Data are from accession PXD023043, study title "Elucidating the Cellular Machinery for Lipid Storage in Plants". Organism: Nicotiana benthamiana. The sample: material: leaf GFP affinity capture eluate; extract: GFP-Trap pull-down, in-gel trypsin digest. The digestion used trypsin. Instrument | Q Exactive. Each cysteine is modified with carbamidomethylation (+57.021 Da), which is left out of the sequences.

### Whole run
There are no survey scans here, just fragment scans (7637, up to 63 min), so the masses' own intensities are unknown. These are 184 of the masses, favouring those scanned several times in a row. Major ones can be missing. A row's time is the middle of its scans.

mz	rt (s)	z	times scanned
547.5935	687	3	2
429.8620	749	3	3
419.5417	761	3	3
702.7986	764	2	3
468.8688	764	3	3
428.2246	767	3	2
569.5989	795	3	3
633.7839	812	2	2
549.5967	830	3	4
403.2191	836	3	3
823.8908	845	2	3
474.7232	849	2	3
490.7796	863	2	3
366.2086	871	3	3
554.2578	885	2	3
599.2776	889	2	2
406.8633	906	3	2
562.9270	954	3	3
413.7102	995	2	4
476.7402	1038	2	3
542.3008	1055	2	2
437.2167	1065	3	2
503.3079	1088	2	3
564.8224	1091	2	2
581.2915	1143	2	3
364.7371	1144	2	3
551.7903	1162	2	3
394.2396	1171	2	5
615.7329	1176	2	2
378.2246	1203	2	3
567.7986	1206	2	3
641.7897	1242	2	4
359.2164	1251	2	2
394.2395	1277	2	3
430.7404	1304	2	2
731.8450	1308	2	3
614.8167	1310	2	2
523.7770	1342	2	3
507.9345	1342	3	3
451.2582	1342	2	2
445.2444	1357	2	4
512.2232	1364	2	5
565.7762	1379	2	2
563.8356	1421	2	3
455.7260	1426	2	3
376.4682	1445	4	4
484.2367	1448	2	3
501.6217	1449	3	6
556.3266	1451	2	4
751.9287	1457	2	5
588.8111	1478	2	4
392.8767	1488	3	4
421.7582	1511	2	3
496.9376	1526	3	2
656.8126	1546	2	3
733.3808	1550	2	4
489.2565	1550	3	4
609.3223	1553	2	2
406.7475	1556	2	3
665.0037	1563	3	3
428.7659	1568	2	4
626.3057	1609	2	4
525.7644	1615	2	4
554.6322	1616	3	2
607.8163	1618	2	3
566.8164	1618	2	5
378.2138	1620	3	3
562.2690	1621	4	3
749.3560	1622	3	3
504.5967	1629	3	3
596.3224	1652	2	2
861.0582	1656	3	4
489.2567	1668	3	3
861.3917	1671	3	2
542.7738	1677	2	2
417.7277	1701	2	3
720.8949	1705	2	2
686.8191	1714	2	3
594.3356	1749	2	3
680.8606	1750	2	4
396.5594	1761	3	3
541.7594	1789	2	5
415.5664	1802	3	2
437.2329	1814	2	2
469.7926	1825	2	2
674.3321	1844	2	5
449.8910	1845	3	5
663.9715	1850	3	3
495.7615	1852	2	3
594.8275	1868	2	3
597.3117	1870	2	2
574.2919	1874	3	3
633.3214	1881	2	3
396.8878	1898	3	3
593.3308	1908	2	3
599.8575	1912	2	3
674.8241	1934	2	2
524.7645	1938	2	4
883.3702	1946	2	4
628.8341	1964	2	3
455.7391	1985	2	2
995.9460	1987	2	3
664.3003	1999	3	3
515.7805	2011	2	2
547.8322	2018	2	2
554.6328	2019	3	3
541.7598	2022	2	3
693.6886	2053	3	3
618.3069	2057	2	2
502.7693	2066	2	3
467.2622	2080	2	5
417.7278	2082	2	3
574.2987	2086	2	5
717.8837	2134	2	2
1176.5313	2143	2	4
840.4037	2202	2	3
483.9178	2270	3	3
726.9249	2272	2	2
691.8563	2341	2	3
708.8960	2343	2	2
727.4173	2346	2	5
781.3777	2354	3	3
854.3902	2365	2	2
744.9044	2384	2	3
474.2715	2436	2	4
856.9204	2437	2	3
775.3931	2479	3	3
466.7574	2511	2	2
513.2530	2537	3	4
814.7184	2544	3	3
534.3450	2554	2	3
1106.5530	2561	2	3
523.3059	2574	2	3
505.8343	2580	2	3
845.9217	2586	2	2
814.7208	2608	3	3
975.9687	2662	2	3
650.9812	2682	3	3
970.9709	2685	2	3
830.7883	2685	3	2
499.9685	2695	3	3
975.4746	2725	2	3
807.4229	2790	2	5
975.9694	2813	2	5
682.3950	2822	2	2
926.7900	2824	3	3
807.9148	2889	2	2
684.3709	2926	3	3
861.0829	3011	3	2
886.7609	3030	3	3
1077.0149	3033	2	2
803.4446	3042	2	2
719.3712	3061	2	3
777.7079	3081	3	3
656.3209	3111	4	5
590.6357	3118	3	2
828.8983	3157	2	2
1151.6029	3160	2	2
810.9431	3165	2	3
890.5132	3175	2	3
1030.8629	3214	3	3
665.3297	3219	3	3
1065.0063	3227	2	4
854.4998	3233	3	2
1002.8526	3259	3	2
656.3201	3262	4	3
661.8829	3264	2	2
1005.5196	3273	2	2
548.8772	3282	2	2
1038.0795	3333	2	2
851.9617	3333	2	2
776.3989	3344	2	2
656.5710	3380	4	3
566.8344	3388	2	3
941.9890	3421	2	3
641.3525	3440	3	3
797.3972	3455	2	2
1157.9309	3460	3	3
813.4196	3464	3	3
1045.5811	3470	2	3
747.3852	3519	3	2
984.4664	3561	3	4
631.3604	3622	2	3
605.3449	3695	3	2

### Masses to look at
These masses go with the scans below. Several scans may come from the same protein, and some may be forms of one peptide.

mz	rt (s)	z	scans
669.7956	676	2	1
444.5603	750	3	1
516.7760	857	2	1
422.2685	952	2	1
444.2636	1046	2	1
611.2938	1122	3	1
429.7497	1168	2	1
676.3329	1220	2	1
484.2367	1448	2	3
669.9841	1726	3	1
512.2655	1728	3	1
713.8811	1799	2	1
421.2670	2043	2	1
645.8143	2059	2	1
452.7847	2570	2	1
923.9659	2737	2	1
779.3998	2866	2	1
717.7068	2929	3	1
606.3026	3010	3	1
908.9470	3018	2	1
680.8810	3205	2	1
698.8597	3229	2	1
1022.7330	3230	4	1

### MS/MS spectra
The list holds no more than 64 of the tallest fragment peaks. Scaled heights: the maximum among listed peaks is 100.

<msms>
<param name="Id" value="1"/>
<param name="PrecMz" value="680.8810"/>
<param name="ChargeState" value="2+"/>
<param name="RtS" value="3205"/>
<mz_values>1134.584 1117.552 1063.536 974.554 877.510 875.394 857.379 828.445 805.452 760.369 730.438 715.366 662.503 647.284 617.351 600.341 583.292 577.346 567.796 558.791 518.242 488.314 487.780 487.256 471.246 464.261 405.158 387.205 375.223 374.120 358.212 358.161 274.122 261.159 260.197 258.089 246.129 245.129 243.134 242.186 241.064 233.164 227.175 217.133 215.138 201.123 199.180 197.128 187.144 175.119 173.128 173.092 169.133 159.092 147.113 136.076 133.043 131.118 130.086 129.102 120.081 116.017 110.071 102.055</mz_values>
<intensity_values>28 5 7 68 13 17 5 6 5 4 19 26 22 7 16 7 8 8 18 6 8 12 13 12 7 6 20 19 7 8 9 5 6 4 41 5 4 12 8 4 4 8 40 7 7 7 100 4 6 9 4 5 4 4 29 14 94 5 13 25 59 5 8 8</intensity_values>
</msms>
Proposed sequence: LICPFLELDIK [0.99]
Source protein: Isocitrate dehydrogenase [NADP] (P50218, Nicotiana tabacum)
Assigned peaks:
102.055 → E immonium
120.081 → F immonium
129.102 → y1-H2O
130.086 → y1-NH3
133.043 → C(cam) immonium
147.113 → y1
199.180 → a2
215.138 → internal LE-CO
217.133 → internal PF-CO
227.175 → b2
233.164 → internal FL-CO
242.186 → y2-H2O
243.134 → internal LE
245.129 → internal PF
246.129 → internal IC-CO
258.089 → internal CP
260.197 → y2
261.159 → internal FL
274.122 → internal IC
358.161 → internal ELD
358.212 → internal PFL
375.223 → y3
387.205 → b3
405.158 → internal CPF
471.246 → internal LELD
487.256 → internal PFLE
487.780 → y8++
518.242 → internal ICPF
558.791 → y9-H2O++
567.796 → y9++
600.341 → internal PFLEL
617.351 → y5
715.366 → internal PFLELD
730.438 → y6
877.510 → y7
974.554 → y8
1117.552 → y9-NH3
1134.584 → y9

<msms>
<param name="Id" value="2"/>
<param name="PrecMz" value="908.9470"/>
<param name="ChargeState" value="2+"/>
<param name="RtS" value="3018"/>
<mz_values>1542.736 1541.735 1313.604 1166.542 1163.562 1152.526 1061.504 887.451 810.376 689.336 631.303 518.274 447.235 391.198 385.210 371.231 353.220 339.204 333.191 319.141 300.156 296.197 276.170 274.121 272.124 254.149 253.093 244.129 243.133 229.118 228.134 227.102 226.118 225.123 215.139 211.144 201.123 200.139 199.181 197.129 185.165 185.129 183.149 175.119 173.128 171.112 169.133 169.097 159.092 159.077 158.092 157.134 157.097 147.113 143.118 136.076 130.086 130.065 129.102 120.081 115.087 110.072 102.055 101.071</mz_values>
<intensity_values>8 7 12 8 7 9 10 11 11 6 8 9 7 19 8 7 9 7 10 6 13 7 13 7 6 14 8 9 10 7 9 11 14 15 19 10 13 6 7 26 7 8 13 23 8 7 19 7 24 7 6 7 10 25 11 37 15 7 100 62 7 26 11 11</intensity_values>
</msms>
Proposed sequence: FKDIFQEVYEANWK [0.99]
Source protein: Isocitrate dehydrogenase [NADP] (P50218, Nicotiana tabacum)
Assigned peaks:
101.071 → Q immonium
102.055 → E immonium
120.081 → F immonium
129.102 → y1-H2O
130.086 → y1-NH3
136.076 → Y immonium
147.113 → y1
159.092 → W immonium
276.170 → b2
333.191 → y2
391.198 → b3
447.235 → y3
518.274 → y4
810.376 → y6
1166.542 → y9
1313.604 → y10
1541.735 → y12
1542.736 → y12 isotope

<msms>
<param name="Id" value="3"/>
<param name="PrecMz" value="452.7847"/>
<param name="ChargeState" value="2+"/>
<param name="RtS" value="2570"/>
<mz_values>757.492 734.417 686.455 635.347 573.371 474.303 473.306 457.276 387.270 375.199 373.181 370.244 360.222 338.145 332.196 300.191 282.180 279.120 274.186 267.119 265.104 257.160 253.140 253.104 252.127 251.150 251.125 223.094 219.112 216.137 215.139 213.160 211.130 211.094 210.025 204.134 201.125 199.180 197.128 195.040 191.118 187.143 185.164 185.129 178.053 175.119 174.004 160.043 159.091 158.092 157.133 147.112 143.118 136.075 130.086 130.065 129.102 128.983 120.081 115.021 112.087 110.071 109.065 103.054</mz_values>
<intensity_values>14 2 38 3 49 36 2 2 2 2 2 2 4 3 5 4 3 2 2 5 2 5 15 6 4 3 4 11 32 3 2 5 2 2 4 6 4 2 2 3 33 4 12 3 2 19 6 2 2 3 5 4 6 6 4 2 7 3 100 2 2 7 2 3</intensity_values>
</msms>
Proposed sequence: FAIVSLVR [0.99]
Source protein: 3-ketoacyl-CoA synthase (LOC104231087, A0A1U7WYD1, Nicotiana sylvestris)
Assigned peaks:
112.087 → R-NH3 immonium
120.081 → F immonium
157.133 → internal AI-CO
158.092 → y1-NH3
175.119 → y1
185.129 → internal AI
185.164 → internal IV-CO
191.118 → a2
201.125 → internal SL
213.160 → internal IV
219.112 → b2
257.160 → y2-NH3
274.186 → y2
282.180 → internal IVS-H2O
300.191 → internal IVS
332.196 → b3
370.244 → y3-NH3
387.270 → y3
457.276 → y4-NH3
474.303 → y4
573.371 → y5
686.455 → y6
757.492 → y7

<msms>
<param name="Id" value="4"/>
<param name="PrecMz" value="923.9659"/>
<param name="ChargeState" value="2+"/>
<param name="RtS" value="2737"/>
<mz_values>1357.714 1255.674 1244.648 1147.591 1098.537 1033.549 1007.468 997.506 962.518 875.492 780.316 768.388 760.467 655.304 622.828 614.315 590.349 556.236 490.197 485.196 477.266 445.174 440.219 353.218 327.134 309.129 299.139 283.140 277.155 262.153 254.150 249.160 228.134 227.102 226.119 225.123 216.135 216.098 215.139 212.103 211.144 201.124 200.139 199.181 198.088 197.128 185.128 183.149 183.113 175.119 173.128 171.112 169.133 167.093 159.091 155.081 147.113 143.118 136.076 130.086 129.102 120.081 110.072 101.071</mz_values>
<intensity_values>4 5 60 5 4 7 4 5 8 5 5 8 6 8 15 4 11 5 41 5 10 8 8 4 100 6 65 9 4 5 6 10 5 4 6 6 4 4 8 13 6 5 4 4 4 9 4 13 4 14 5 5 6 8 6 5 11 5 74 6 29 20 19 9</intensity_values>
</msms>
Proposed sequence: YYYLPNASDAVISAATK [0.99]
Source protein: Magnesium-chelatase subunit ChlD, chloroplastic (CHLD, O24133, Nicotiana tabacum)
Assigned peaks:
129.102 → y1-H2O
130.086 → y1-NH3
136.076 → Y immonium
143.118 → internal AV-CO
147.113 → y1
171.112 → internal AV
173.128 → internal IS-CO
183.113 → internal IS-H2O
183.149 → internal LP-CO
201.124 → internal IS
211.144 → internal LP
212.103 → internal PN
249.160 → internal YL-CO
277.155 → internal YL
283.140 → internal PNA
299.139 → a2
309.129 → b2-H2O
327.134 → b2
440.219 → internal YYL
477.266 → y5
485.196 → internal PNASD
490.197 → b3
556.236 → internal PNASDA
590.349 → y6
614.315 → y13-NH3++
622.828 → y13++
760.467 → y8
875.492 → y9
962.518 → y10
1033.549 → y11
1147.591 → y12
1244.648 → y13
1357.714 → y14

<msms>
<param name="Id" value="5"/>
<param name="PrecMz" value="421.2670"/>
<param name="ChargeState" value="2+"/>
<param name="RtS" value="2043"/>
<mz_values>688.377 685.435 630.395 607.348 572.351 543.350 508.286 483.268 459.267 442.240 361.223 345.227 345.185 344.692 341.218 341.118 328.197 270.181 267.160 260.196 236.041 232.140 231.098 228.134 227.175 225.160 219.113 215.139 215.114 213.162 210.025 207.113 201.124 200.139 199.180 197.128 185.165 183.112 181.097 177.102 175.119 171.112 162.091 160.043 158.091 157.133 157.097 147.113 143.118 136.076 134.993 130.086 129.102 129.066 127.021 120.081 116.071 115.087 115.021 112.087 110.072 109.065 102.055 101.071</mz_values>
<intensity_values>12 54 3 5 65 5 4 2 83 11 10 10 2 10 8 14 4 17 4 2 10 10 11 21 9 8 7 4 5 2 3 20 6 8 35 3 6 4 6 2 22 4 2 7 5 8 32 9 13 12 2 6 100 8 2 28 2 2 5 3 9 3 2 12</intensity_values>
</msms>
Proposed sequence: GVLINIGR [0.99]
Source protein: Hydroxyphenylpyruvate reductase-like (LOC104246687, A0A1U7YCJ1, Nicotiana sylvestris)
Assigned peaks:
112.087 → R-NH3 immonium
129.102 → a2
143.118 → internal IG-CO
157.097 → b2
158.091 → y1-NH3
171.112 → internal IG
175.119 → y1
185.165 → internal VL-CO
199.180 → internal LI-CO
200.139 → internal IN-CO
213.162 → internal VL
215.114 → y2-NH3
227.175 → internal LI
228.134 → internal IN
232.140 → y2
270.181 → b3
328.197 → y3-NH3
341.218 → internal LIN
345.227 → y3
442.240 → y4-NH3
459.267 → y4
572.351 → y5
685.435 → y6

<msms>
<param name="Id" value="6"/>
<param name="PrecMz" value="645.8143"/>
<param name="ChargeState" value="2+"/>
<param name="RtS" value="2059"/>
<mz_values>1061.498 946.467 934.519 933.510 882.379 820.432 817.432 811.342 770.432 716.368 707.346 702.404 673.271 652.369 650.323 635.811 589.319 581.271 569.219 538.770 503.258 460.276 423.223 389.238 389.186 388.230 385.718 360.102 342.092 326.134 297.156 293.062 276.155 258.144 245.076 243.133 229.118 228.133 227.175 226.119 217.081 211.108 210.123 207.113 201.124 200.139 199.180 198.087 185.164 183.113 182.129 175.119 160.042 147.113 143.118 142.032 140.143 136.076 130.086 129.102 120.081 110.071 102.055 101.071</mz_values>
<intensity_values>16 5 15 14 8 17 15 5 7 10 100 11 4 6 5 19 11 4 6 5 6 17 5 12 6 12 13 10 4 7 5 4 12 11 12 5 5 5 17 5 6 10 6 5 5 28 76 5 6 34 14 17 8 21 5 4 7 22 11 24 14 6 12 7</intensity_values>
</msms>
Proposed sequence: unknown

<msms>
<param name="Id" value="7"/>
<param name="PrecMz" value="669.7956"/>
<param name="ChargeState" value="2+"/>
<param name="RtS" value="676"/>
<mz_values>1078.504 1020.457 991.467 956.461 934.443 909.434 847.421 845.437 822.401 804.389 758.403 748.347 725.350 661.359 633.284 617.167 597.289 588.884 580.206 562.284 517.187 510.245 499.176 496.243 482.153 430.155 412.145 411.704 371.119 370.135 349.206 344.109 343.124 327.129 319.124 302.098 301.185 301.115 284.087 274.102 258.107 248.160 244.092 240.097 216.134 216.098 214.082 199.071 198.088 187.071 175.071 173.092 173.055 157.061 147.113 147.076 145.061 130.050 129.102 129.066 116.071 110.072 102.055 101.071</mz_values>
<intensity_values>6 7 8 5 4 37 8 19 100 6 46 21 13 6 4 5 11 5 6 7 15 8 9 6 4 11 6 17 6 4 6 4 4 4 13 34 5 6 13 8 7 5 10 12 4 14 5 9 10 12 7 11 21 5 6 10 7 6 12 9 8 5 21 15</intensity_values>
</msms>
Proposed sequence: DGEQSPGATM[Oxidation]TTK [0.99]
Source protein: 2-isopropylmalate synthase (LOC104246358, A0A1U7YEX4, Nicotiana sylvestris)
Assigned peaks:
101.071 → Q immonium
102.055 → E immonium
129.066 → internal GA
129.102 → y1-H2O
145.061 → a2
147.113 → y1
173.055 → b2
173.092 → internal AT
187.071 → internal GE
198.088 → internal QS-H2O
216.098 → internal QS
240.097 → internal EQ-H2O
248.160 → y2
258.107 → internal EQ
274.102 → a3
284.087 → b3-H2O
302.098 → b3
349.206 → y3
411.704 → y8++
412.145 → b4-H2O
430.155 → b4
496.243 → y4
499.176 → b5-H2O
510.245 → y10-H2O++
517.187 → b5
597.289 → y5
725.350 → y7
758.403 → y8-CH4SO
804.389 → y8-H2O
822.401 → y8
845.437 → y9-CH4SO
909.434 → y9
1020.457 → y10-NH3

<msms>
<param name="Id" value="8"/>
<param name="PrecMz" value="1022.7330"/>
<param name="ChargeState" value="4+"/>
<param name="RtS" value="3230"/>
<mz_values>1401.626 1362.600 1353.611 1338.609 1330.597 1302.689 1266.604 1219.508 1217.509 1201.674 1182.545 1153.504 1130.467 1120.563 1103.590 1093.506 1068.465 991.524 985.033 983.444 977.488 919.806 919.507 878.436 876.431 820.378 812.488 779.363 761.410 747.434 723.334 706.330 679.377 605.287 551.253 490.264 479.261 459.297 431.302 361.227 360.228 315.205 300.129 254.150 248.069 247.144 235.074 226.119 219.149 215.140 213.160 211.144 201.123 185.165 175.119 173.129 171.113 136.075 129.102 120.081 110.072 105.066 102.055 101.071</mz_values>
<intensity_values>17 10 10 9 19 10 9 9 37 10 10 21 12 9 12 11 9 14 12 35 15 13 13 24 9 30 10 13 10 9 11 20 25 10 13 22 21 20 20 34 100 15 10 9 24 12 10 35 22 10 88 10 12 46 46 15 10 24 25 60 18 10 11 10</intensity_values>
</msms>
Proposed sequence: LVFVPEGTDEKTEFEVYNFTGAGGVALSM[Oxidation]YNTDESVR [0.90]
Source protein: Isocitrate dehydrogenase [NADP] (P50218, Nicotiana tabacum)
Assigned peaks:
102.055 → E immonium
120.081 → F immonium
136.075 → Y immonium
171.113 → internal VA
173.129 → internal LS-CO
175.119 → y1
185.165 → a2
201.123 → internal LS
213.160 → b2
219.149 → internal VF-CO
235.074 → internal SM[Oxidation]
247.144 → internal VF
360.228 → b3
431.302 → a4
459.297 → b4
490.264 → y4
605.287 → y5
706.330 → y6
779.363 → y14++
820.378 → y7
983.444 → y8
1130.467 → y9
1153.504 → y10-CH4SO
1217.509 → y10
1330.597 → y11
1401.626 → y12

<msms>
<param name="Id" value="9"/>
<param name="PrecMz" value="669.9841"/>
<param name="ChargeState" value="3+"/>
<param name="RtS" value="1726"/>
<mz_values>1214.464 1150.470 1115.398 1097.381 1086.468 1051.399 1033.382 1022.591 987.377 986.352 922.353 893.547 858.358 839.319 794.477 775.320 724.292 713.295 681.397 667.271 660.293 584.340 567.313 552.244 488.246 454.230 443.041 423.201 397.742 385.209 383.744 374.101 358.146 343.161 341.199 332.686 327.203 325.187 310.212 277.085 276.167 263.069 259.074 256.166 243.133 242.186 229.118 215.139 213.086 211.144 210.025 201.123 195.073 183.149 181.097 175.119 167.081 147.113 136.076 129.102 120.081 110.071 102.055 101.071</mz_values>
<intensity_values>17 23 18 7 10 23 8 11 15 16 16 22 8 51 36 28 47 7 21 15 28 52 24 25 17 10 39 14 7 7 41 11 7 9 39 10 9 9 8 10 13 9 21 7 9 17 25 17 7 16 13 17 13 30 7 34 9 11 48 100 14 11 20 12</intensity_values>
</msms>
Proposed sequence: IKVENPIVEM[Oxidation]DGDEM[Oxidation]TR [0.99]
Source protein: Isocitrate dehydrogenase [NADP] (P50218, Nicotiana tabacum)
Assigned peaks:
102.055 → E immonium
175.119 → y1
242.186 → b2
276.167 → y2
310.212 → internal PIV
325.187 → internal NPI
332.686 → b6-NH3++
341.199 → b6++
343.161 → internal VEN
397.742 → b7++
423.201 → y3
454.230 → internal ENPI
488.246 → y4-CH4SO
552.244 → y4
567.313 → b5-NH3
584.340 → b5
660.293 → y6-CH4SO
667.271 → y5
681.397 → b6
724.292 → y6
775.320 → y7-CH4SO
794.477 → b7
839.319 → y7
893.547 → b8
922.353 → y8-CH4SO
986.352 → y8
1022.591 → b9
1051.399 → y9-CH4SO
1097.381 → y9-H2O
1115.398 → y9
1150.470 → y10-CH4SO
1214.464 → y10

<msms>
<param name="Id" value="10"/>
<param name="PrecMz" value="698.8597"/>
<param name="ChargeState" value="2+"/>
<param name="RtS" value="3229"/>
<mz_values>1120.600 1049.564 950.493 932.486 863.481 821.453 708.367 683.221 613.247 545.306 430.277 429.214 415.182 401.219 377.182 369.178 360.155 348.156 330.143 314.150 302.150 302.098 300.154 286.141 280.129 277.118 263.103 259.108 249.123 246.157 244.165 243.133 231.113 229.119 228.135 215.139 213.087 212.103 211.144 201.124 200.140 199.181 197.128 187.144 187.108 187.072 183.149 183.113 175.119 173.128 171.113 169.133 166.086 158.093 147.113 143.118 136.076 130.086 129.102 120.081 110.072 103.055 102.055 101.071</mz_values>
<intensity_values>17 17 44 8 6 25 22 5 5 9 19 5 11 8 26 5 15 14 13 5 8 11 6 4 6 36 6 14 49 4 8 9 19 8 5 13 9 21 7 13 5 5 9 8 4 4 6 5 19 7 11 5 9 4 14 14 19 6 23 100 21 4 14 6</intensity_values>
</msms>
Proposed sequence: EFAVELYDALAR [0.99]
Source protein: Respiratory burst oxidase homolog protein C (LOC104225555, A0A1U7WN43, Nicotiana sylvestris)
Assigned peaks:
102.055 → a1
120.081 → F immonium
136.076 → Y immonium
143.118 → internal AV-CO
158.093 → y1-NH3
171.113 → internal AV
175.119 → y1
187.072 → internal DA
201.124 → internal VE-CO
215.139 → internal EL-CO
229.119 → internal VE
243.133 → internal EL
246.157 → y2
249.123 → a2
259.108 → b2-H2O
277.118 → b2
300.154 → internal AVE
330.143 → b3-H2O
348.156 → b3
429.214 → b4-H2O
430.277 → y4
545.306 → y5
708.367 → y6
821.453 → y7
932.486 → y8-H2O
950.493 → y8
1049.564 → y9
1120.600 → y10

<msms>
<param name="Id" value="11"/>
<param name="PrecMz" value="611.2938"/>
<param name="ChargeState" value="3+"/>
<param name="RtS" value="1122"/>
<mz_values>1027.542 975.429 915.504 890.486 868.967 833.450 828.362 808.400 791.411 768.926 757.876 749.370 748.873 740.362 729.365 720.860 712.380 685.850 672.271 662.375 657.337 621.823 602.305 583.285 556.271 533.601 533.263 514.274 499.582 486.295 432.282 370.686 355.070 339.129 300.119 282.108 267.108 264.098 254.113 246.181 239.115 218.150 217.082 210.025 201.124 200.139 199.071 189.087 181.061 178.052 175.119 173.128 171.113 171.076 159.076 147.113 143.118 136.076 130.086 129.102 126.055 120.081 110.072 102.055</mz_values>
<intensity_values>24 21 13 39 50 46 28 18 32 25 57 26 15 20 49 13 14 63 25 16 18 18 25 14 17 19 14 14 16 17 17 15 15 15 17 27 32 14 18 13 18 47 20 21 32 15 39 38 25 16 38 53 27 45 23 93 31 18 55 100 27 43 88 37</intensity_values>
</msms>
Proposed sequence: ESTGSGANTHVETETLAK [0.99]
Source protein: Vacuolar protein sorting-associated protein 26A (LOC104234232, A0A1U7X5F1, Nicotiana sylvestris)
Assigned peaks:
102.055 → a1
110.072 → H immonium
129.102 → y1-H2O
130.086 → y1-NH3
147.113 → y1
159.076 → internal TG
189.087 → a2
199.071 → b2-H2O
200.139 → y2-H2O
201.124 → y2-NH3
217.082 → b2
218.150 → y2
239.115 → internal TH
300.119 → b3-H2O
432.282 → y4
514.274 → y9++
621.823 → y11++
657.337 → y12++
662.375 → y6
685.850 → y13++
729.365 → y14++
748.873 → y15-H2O++
749.370 → y15-NH3++
757.876 → y15++
791.411 → y7
808.400 → y16++
890.486 → y8
1027.542 → y9

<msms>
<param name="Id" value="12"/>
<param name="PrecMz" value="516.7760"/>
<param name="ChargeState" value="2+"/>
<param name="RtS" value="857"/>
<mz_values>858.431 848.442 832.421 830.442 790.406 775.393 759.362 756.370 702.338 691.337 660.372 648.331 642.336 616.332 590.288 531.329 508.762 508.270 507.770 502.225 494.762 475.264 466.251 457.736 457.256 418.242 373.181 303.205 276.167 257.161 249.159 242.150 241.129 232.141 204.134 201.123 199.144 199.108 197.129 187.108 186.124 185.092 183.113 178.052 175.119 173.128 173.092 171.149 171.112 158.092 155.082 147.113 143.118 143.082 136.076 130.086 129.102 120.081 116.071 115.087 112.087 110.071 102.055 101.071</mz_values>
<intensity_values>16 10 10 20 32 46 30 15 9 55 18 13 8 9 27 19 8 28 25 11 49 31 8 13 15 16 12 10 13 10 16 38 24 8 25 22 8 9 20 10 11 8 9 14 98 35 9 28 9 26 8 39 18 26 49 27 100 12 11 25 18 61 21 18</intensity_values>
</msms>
Proposed sequence: TRDEISGVR [0.99]
Source protein: Pyruvate dehydrogenase E1 component subunit alpha (LOC104232648, A0A1U7XB99, Nicotiana sylvestris)
Assigned peaks:
102.055 → E immonium
112.087 → R-NH3 immonium
158.092 → y1-NH3
175.119 → y1
241.129 → b2-NH3
257.161 → y2-NH3
373.181 → b3
418.242 → y4
457.736 → y8-NH3++
466.251 → y8++
502.225 → b4
507.770 → precursor-H2O++
508.270 → precursor-H2O++ isotope
531.329 → y5
660.372 → y6
702.338 → b6
759.362 → b7
775.393 → y7
858.431 → b8

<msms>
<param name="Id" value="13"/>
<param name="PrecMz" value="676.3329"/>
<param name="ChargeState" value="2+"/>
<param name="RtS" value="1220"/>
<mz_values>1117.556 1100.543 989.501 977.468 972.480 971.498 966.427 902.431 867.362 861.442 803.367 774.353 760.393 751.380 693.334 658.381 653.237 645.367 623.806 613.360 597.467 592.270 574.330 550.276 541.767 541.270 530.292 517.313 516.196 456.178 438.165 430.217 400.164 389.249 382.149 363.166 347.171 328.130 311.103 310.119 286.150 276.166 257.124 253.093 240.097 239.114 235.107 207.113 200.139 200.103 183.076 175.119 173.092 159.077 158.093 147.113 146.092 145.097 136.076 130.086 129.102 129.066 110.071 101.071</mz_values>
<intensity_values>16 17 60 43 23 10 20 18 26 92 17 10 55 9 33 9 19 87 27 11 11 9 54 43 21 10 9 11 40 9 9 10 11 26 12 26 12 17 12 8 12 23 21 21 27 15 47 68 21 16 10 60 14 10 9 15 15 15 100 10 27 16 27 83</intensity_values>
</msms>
Proposed sequence: YAQQTDAGQLTR [0.99]
Source protein: Protein ABCI7, chloroplastic (LOC104248110, A0A1U7YKU5, Nicotiana sylvestris)
Assigned peaks:
101.071 → Q immonium
129.066 → internal AG
136.076 → Y immonium
158.093 → y1-NH3
175.119 → y1
200.103 → internal AQ
207.113 → a2
235.107 → b2
257.124 → internal QQ
276.166 → y2
363.166 → b3
389.249 → y3
517.313 → y4
550.276 → y10-H2O++
574.330 → y5
592.270 → b5
645.367 → y6
760.393 → y7
861.442 → y8
971.498 → y9-H2O
972.480 → y9-NH3
989.501 → y9
1117.556 → y10

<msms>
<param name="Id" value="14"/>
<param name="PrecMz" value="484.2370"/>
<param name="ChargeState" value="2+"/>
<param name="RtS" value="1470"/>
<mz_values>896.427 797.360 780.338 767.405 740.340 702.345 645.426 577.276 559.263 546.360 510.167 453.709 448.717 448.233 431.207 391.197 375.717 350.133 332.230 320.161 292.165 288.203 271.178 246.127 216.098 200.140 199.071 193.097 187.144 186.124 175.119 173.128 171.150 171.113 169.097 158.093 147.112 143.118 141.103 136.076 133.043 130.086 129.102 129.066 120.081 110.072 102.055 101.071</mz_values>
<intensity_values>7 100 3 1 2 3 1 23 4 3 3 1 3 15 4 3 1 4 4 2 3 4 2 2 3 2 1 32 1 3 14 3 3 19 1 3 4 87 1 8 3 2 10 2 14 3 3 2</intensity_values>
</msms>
Proposed sequence: GIGYEICR [0.90]; alternatively GIGYECIR [0.10]
These differ by one swap of neighbours.
Source protein: (+)-neomenthol dehydrogenase isoform X1 (LOC107762361, A0A1S3X8I3, Nicotiana tabacum)
Assigned peaks (first sequence):
102.055 → E immonium
133.043 → C(cam) immonium
136.076 → Y immonium
143.118 → a2
158.093 → y1-NH3
171.113 → b2
175.119 → y1
200.140 → a3
350.133 → internal GYE
391.197 → b4
431.207 → y3-NH3
448.233 → y3
559.263 → y4-H2O
577.276 → y4
740.340 → y5
780.338 → y6-NH3
797.360 → y6

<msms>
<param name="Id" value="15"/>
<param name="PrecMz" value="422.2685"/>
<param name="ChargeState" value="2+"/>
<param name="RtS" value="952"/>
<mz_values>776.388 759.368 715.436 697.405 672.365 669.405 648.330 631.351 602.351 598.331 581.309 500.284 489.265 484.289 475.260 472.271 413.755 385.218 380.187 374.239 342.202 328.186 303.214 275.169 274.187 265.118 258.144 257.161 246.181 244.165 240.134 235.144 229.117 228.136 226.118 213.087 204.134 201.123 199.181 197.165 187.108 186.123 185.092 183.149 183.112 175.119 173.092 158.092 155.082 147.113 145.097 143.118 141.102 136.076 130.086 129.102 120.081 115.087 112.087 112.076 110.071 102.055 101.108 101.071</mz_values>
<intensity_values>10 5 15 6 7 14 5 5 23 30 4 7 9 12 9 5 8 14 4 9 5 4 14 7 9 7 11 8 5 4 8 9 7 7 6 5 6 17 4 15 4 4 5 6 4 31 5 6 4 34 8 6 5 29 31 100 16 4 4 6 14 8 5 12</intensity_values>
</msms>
Proposed sequence: KIIDVQK [0.99]
Source protein: Acetyl-coenzyme A carboxylase carboxyl transferase subunit alpha, chloroplastic (LOC107789406, A0A1S3ZQP8, Nicotiana tabacum)
Assigned peaks:
101.071 → Q immonium
101.108 → a1
129.102 → y1-H2O
130.086 → y1-NH3
147.113 → y1
257.161 → y2-H2O
258.144 → y2-NH3
275.169 → y2
328.186 → internal IDV
342.202 → internal IID
374.239 → y3
413.755 → precursor-NH3++
489.265 → y4
602.351 → y5
715.436 → y6

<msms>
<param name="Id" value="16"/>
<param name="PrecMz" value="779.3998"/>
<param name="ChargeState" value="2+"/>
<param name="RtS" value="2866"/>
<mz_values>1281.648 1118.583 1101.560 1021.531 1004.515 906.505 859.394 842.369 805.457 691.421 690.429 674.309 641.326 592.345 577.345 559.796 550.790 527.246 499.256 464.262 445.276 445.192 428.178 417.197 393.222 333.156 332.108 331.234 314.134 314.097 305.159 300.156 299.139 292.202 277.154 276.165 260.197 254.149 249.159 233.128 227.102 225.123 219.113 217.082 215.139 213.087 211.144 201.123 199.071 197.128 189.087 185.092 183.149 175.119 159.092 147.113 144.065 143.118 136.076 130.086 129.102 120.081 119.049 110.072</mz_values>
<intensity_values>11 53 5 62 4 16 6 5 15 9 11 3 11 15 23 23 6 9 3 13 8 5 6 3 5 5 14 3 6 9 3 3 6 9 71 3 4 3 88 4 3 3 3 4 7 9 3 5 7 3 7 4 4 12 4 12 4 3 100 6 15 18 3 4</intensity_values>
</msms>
Proposed sequence: IYYPDTNVFNALK [0.99]
Source protein: Glucan endo-1,3-beta-glucosidase, acidic isoform GI9-like (LOC104229886, A0A1U7WQQ4, Nicotiana sylvestris)
Assigned peaks:
120.081 → F immonium
129.102 → y1-H2O
130.086 → y1-NH3
136.076 → Y immonium
147.113 → y1
185.092 → internal PD-CO
189.087 → internal DT-CO
199.071 → internal DT-H2O
213.087 → internal PD
217.082 → internal DT
249.159 → a2
260.197 → y2
277.154 → b2
314.134 → internal PDT
331.234 → y3
333.156 → internal FNA
428.178 → internal PDTN
445.276 → y4
527.246 → internal PDTNV
550.790 → y10-H2O++
559.796 → y10++
592.345 → y5
641.326 → y11++
674.309 → internal PDTNVF
805.457 → y7
906.505 → y8
1021.531 → y9
1101.560 → y10-NH3
1118.583 → y10
1281.648 → y11

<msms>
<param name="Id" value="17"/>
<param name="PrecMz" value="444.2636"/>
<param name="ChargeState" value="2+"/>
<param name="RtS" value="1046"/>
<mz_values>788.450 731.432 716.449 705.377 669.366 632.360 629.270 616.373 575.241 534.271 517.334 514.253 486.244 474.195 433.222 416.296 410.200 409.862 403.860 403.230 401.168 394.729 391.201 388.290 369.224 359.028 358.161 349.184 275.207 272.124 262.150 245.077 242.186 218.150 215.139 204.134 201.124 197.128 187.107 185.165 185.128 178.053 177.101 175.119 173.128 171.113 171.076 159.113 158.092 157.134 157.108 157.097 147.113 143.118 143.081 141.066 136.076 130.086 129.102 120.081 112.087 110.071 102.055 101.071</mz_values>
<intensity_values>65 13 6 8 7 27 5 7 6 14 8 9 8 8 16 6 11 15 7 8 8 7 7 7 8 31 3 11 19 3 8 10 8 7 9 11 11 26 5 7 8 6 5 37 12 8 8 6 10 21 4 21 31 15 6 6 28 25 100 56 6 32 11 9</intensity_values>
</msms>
Proposed sequence: VGVDELKK [0.99]
Source protein: Magnesium-chelatase subunit ChlD, chloroplastic (CHLD, O24133, Nicotiana tabacum)
Assigned peaks:
102.055 → E immonium
129.102 → a2
130.086 → y1-NH3
147.113 → y1
157.097 → b2
272.124 → internal GVD
275.207 → y2
358.161 → internal DEL
388.290 → y3
394.729 → y7++
401.168 → internal GVDE
517.334 → y4
632.360 → y5
731.432 → y6
788.450 → y7

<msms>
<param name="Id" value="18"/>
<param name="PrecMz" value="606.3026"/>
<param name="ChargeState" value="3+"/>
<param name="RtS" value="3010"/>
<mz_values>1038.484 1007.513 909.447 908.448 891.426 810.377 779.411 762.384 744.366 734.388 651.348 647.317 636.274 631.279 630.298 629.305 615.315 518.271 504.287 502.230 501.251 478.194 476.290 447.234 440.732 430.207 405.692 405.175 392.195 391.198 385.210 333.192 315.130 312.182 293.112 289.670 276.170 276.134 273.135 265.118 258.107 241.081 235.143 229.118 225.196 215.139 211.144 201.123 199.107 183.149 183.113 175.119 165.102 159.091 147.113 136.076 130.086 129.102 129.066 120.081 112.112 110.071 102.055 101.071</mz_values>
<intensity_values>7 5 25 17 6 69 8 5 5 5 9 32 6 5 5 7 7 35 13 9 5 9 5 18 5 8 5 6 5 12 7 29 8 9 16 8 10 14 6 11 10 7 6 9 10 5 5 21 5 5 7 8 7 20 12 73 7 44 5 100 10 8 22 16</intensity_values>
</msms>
Same neutral mass as scan 2, at another charge and at about the same time. Shared peaks include scan 2's b2, b3, y1, y2, y3, y4 and y6.
Proposed sequence: FKDIFQEVYEANWK [0.99]
Source protein: Isocitrate dehydrogenase [NADP] (P50218, Nicotiana tabacum)
Assigned peaks:
101.071 → Q immonium
102.055 → E immonium
120.081 → F immonium
129.102 → y1-H2O
130.086 → y1-NH3
136.076 → Y immonium
147.113 → y1
159.091 → W immonium
201.123 → internal DI-CO
229.118 → internal DI
258.107 → internal QE
265.118 → internal YE-CO
276.134 → internal FQ
276.170 → b2
293.112 → internal YE
315.130 → internal EAN
333.192 → y2
391.198 → b3
405.175 → internal FQE
405.692 → y6++
430.207 → y3-NH3
447.234 → y3
478.194 → internal YEAN
501.251 → y4-NH3
518.271 → y4
629.305 → y5-H2O
647.317 → y5
651.348 → b5
762.384 → b6-NH3
779.411 → b6
810.377 → y6
891.426 → b7-NH3
908.448 → b7
909.447 → y7
1007.513 → b8
1038.484 → y8

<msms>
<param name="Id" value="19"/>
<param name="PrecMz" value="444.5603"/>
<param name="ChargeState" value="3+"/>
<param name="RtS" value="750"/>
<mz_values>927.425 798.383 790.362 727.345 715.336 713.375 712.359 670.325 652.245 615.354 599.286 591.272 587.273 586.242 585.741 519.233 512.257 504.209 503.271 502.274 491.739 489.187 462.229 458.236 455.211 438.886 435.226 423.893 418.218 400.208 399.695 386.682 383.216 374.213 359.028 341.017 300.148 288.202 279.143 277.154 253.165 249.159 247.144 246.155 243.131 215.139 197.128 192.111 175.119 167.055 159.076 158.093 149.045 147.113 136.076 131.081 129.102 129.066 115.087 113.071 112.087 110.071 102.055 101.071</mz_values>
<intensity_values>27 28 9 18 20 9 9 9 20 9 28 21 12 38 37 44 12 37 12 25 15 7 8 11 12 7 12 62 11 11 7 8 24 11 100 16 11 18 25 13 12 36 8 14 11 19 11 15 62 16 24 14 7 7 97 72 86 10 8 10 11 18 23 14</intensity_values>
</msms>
Proposed sequence: KYIEAGASEHAR [0.99]
Source protein: H(+)-exporting diphosphatase (LOC104239144, A0A1U7XM74, Nicotiana sylvestris)
Assigned peaks:
102.055 → E immonium
110.071 → H immonium
112.087 → R-NH3 immonium
136.076 → Y immonium
158.093 → y1-NH3
175.119 → y1
192.111 → y3++
246.155 → y2
300.148 → y5++
383.216 → y3
399.695 → y8++
438.886 → precursor-NH3+++
455.211 → y9-H2O++
512.257 → y4
599.286 → y5
670.325 → y6
727.345 → y7
798.383 → y8
927.425 → y9

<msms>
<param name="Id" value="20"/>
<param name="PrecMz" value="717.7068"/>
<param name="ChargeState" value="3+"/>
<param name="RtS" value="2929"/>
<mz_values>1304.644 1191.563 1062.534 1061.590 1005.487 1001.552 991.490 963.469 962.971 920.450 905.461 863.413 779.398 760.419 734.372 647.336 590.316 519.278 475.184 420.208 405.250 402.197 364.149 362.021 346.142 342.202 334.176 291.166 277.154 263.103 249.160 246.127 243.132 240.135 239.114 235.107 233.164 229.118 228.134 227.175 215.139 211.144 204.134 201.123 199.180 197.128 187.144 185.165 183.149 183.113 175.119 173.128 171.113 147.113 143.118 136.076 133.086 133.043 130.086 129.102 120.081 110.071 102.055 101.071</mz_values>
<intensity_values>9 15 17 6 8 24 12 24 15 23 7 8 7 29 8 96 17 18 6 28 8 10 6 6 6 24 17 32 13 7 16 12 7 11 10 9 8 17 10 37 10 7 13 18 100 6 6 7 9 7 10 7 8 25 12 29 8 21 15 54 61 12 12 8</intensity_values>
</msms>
Proposed sequence: LLDFTEKLEAACIGAVESGK [0.99]
Source protein: Isocitrate dehydrogenase [NADP] (P50218, Nicotiana tabacum)
Assigned peaks:
102.055 → E immonium
120.081 → F immonium
129.102 → y1-H2O
130.086 → y1-NH3
133.043 → C(cam) immonium
143.118 → internal IG-CO
147.113 → y1
171.113 → internal IG
199.180 → a2
201.123 → internal LD-CO
204.134 → y2
215.139 → internal LE-CO
227.175 → b2
228.134 → internal GAV
229.118 → internal LD
235.107 → internal DF-CO
243.132 → internal LE
263.103 → internal DF
291.166 → y3
342.202 → b3
346.142 → internal DFT-H2O
364.149 → internal DFT
402.197 → y4-H2O
420.208 → y4
519.278 → y5
590.316 → b5
647.336 → y7
760.419 → y8
905.461 → y17++
920.450 → y9
962.971 → y18++
963.469 → y18++ isotope
991.490 → y10
1062.534 → y11
1191.563 → y12
1304.644 → y13

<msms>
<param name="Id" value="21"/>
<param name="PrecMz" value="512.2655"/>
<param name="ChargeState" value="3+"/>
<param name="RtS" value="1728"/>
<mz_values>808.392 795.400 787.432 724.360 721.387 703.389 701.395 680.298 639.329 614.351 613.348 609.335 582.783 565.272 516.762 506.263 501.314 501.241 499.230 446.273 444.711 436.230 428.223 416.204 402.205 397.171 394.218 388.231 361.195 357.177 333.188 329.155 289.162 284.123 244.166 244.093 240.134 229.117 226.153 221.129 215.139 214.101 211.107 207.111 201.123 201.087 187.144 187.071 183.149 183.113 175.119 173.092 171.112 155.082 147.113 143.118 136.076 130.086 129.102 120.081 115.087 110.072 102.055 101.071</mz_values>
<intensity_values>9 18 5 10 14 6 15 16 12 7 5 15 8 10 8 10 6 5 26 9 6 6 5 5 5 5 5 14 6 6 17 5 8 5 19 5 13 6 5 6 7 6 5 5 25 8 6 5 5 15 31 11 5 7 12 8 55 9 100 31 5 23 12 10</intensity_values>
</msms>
Proposed sequence: EKLDQLKDEFNR [0.99]
Source protein: Acetyl-coenzyme A carboxylase carboxyl transferase subunit alpha, chloroplastic (LOC107789406, A0A1S3ZQP8, Nicotiana tabacum)
Assigned peaks:
101.071 → Q immonium
102.055 → a1
120.081 → F immonium
175.119 → y1
240.134 → b2-H2O
289.162 → y2
357.177 → internal LDQ
436.230 → y3
506.263 → precursor-H2O+++
516.762 → y8-NH3++
565.272 → y4
582.783 → y9++
639.329 → y10++
680.298 → y5
808.392 → y6

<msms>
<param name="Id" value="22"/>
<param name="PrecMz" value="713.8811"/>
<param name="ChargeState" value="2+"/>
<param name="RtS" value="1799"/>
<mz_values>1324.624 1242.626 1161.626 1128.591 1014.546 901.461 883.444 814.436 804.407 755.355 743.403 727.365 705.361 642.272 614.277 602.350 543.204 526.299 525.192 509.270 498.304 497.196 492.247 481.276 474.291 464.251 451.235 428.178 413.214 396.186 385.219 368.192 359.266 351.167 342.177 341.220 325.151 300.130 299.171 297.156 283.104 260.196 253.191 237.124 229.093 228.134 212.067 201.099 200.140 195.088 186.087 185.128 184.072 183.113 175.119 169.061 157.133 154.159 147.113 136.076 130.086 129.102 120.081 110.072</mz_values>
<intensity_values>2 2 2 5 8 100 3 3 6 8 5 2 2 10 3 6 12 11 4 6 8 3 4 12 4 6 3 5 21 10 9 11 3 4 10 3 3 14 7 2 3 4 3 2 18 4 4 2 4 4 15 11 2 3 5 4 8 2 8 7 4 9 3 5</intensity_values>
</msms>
Proposed sequence: IANNLPSDQDVIK [0.99]
Source protein: Glucan endo-1,3-beta-glucosidase, acidic isoform GI9-like (LOC104229886, A0A1U7WQQ4, Nicotiana sylvestris)
Assigned peaks:
129.102 → y1-H2O
130.086 → y1-NH3
147.113 → y1
157.133 → a2
185.128 → b2
186.087 → internal AN
200.140 → internal NL-CO
201.099 → internal NN-CO
228.134 → internal NL
229.093 → internal NN
260.196 → y2
299.171 → b3
300.130 → internal ANN
342.177 → internal NNL
359.266 → y3
385.219 → a4
396.186 → b4-NH3
413.214 → b4
428.178 → internal PSDQ
451.235 → y8++
474.291 → y4
498.304 → a5
509.270 → b5-NH3
526.299 → b5
543.204 → internal PSDQD
602.350 → y5
642.272 → internal PSDQDV
705.361 → precursor-NH3++
804.407 → y7
883.444 → y8-H2O
901.461 → y8
1014.546 → y9
1128.591 → y10
1242.626 → y11

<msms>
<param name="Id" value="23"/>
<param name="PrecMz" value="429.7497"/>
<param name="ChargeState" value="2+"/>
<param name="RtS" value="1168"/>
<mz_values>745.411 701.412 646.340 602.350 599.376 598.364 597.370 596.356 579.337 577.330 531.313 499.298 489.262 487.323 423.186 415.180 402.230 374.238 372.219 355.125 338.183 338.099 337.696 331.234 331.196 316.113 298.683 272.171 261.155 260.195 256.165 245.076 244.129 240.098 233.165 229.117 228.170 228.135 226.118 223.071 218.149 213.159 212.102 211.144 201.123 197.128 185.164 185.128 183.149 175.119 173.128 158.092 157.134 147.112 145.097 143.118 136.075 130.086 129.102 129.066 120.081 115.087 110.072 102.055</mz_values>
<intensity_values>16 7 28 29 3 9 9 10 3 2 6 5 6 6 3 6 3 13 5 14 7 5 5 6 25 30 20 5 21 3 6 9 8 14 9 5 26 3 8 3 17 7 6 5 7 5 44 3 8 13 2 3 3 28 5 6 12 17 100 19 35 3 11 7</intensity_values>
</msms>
Proposed sequence: IVDEAIAK [0.99]
Source protein: Pyruvate dehydrogenase E1 component subunit alpha (LOC104232648, A0A1U7XB99, Nicotiana sylvestris)
Assigned peaks:
102.055 → E immonium
129.102 → y1-H2O
130.086 → y1-NH3
147.112 → y1
185.164 → a2
201.123 → y2-NH3
213.159 → b2
218.149 → y2
256.165 → internal AIA
316.113 → internal DEA
331.234 → y3
415.180 → internal VDEA
531.313 → y5
646.340 → y6
745.411 → y7

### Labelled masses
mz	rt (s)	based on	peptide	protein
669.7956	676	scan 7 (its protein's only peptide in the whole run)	DGEQSPGATM[Oxidation]TTK	2-isopropylmalate synthase (A0A1U7YEX4) (rests on one peptide)
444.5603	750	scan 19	KYIEAGASEHAR	H(+)-exporting diphosphatase (A0A1U7XM74)
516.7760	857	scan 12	TRDEISGVR	Pyruvate dehydrogenase E1 component subunit alpha (A0A1U7XB99)
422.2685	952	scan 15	KIIDVQK	Acetyl-coenzyme A carboxylase carboxyl transferase subunit alpha, chloroplastic (A0A1S3ZQP8)
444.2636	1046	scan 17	VGVDELKK	CHLD
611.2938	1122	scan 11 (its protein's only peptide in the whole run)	ESTGSGANTHVETETLAK	Vacuolar protein sorting-associated protein 26A (A0A1U7X5F1) (rests on one peptide)
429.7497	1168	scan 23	IVDEAIAK	Pyruvate dehydrogenase E1 component subunit alpha (A0A1U7XB99)
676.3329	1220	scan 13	YAQQTDAGQLTR	Protein ABCI7, chloroplastic (A0A1U7YKU5)
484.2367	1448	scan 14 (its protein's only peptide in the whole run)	GIGYEICR	(+)-neomenthol dehydrogenase isoform X1 (A0A1S3X8I3) (rests on one peptide)
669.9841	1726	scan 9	IKVENPIVEM[Oxidation]DGDEM[Oxidation]TR	Isocitrate dehydrogenase [NADP] (P50218)
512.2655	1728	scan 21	EKLDQLKDEFNR	Acetyl-coenzyme A carboxylase carboxyl transferase subunit alpha, chloroplastic (A0A1S3ZQP8)
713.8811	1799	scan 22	IANNLPSDQDVIK	Glucan endo-1,3-beta-glucosidase, acidic isoform GI9-like (A0A1U7WQQ4)
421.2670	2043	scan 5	GVLINIGR	Hydroxyphenylpyruvate reductase-like (A0A1U7YCJ1)
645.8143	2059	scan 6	unknown	-
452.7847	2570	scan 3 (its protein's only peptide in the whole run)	FAIVSLVR	3-ketoacyl-CoA synthase (A0A1U7WYD1) (rests on one peptide)
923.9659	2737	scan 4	YYYLPNASDAVISAATK	CHLD
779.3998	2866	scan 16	IYYPDTNVFNALK	Glucan endo-1,3-beta-glucosidase, acidic isoform GI9-like (A0A1U7WQQ4)
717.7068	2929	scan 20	LLDFTEKLEAACIGAVESGK	Isocitrate dehydrogenase [NADP] (P50218)
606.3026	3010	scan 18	FKDIFQEVYEANWK	Isocitrate dehydrogenase [NADP] (P50218)
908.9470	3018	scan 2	FKDIFQEVYEANWK	Isocitrate dehydrogenase [NADP] (P50218)
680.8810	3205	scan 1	LICPFLELDIK	Isocitrate dehydrogenase [NADP] (P50218)
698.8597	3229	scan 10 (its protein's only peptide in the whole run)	EFAVELYDALAR	Respiratory burst oxidase homolog protein C (A0A1U7WN43) (rests on one peptide)
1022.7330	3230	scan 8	LVFVPEGTDEKTEFEVYNFTGAGGVALSM[Oxidation]YNTDESVR	Isocitrate dehydrogenase [NADP] (P50218)

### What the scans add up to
- Scans 1, 2, 8, 9, 18 and 20: 5 peptides of Isocitrate dehydrogenase [NADP] (P50218, Nicotiana tabacum). These scans cover residues 6-22, 32-42, 156-192, 225-238 and 354-373 of its 415 residues.
- Scans 4 and 17: 2 peptides of Magnesium-chelatase subunit ChlD, chloroplastic (CHLD, O24133, Nicotiana tabacum). These scans cover residues 378-385 and 733-749 of its 758 residues.
- Scans 12 and 23: 2 peptides of Pyruvate dehydrogenase E1 component subunit alpha (LOC104232648, A0A1U7XB99, Nicotiana sylvestris). These scans cover residues 305-313 and 347-354 of its 392 residues.
- Scans 15 and 21: 2 peptides of Acetyl-coenzyme A carboxylase carboxyl transferase subunit alpha, chloroplastic (LOC107789406, A0A1S3ZQP8, Nicotiana tabacum). These scans cover residues 111-117 and 518-529 of its 760 residues.
- Scans 16 and 22: 2 peptides of Glucan endo-1,3-beta-glucosidase, acidic isoform GI9-like (LOC104229886, A0A1U7WQQ4, Nicotiana sylvestris). These scans cover residues 39-51 and 63-75 of its 343 residues.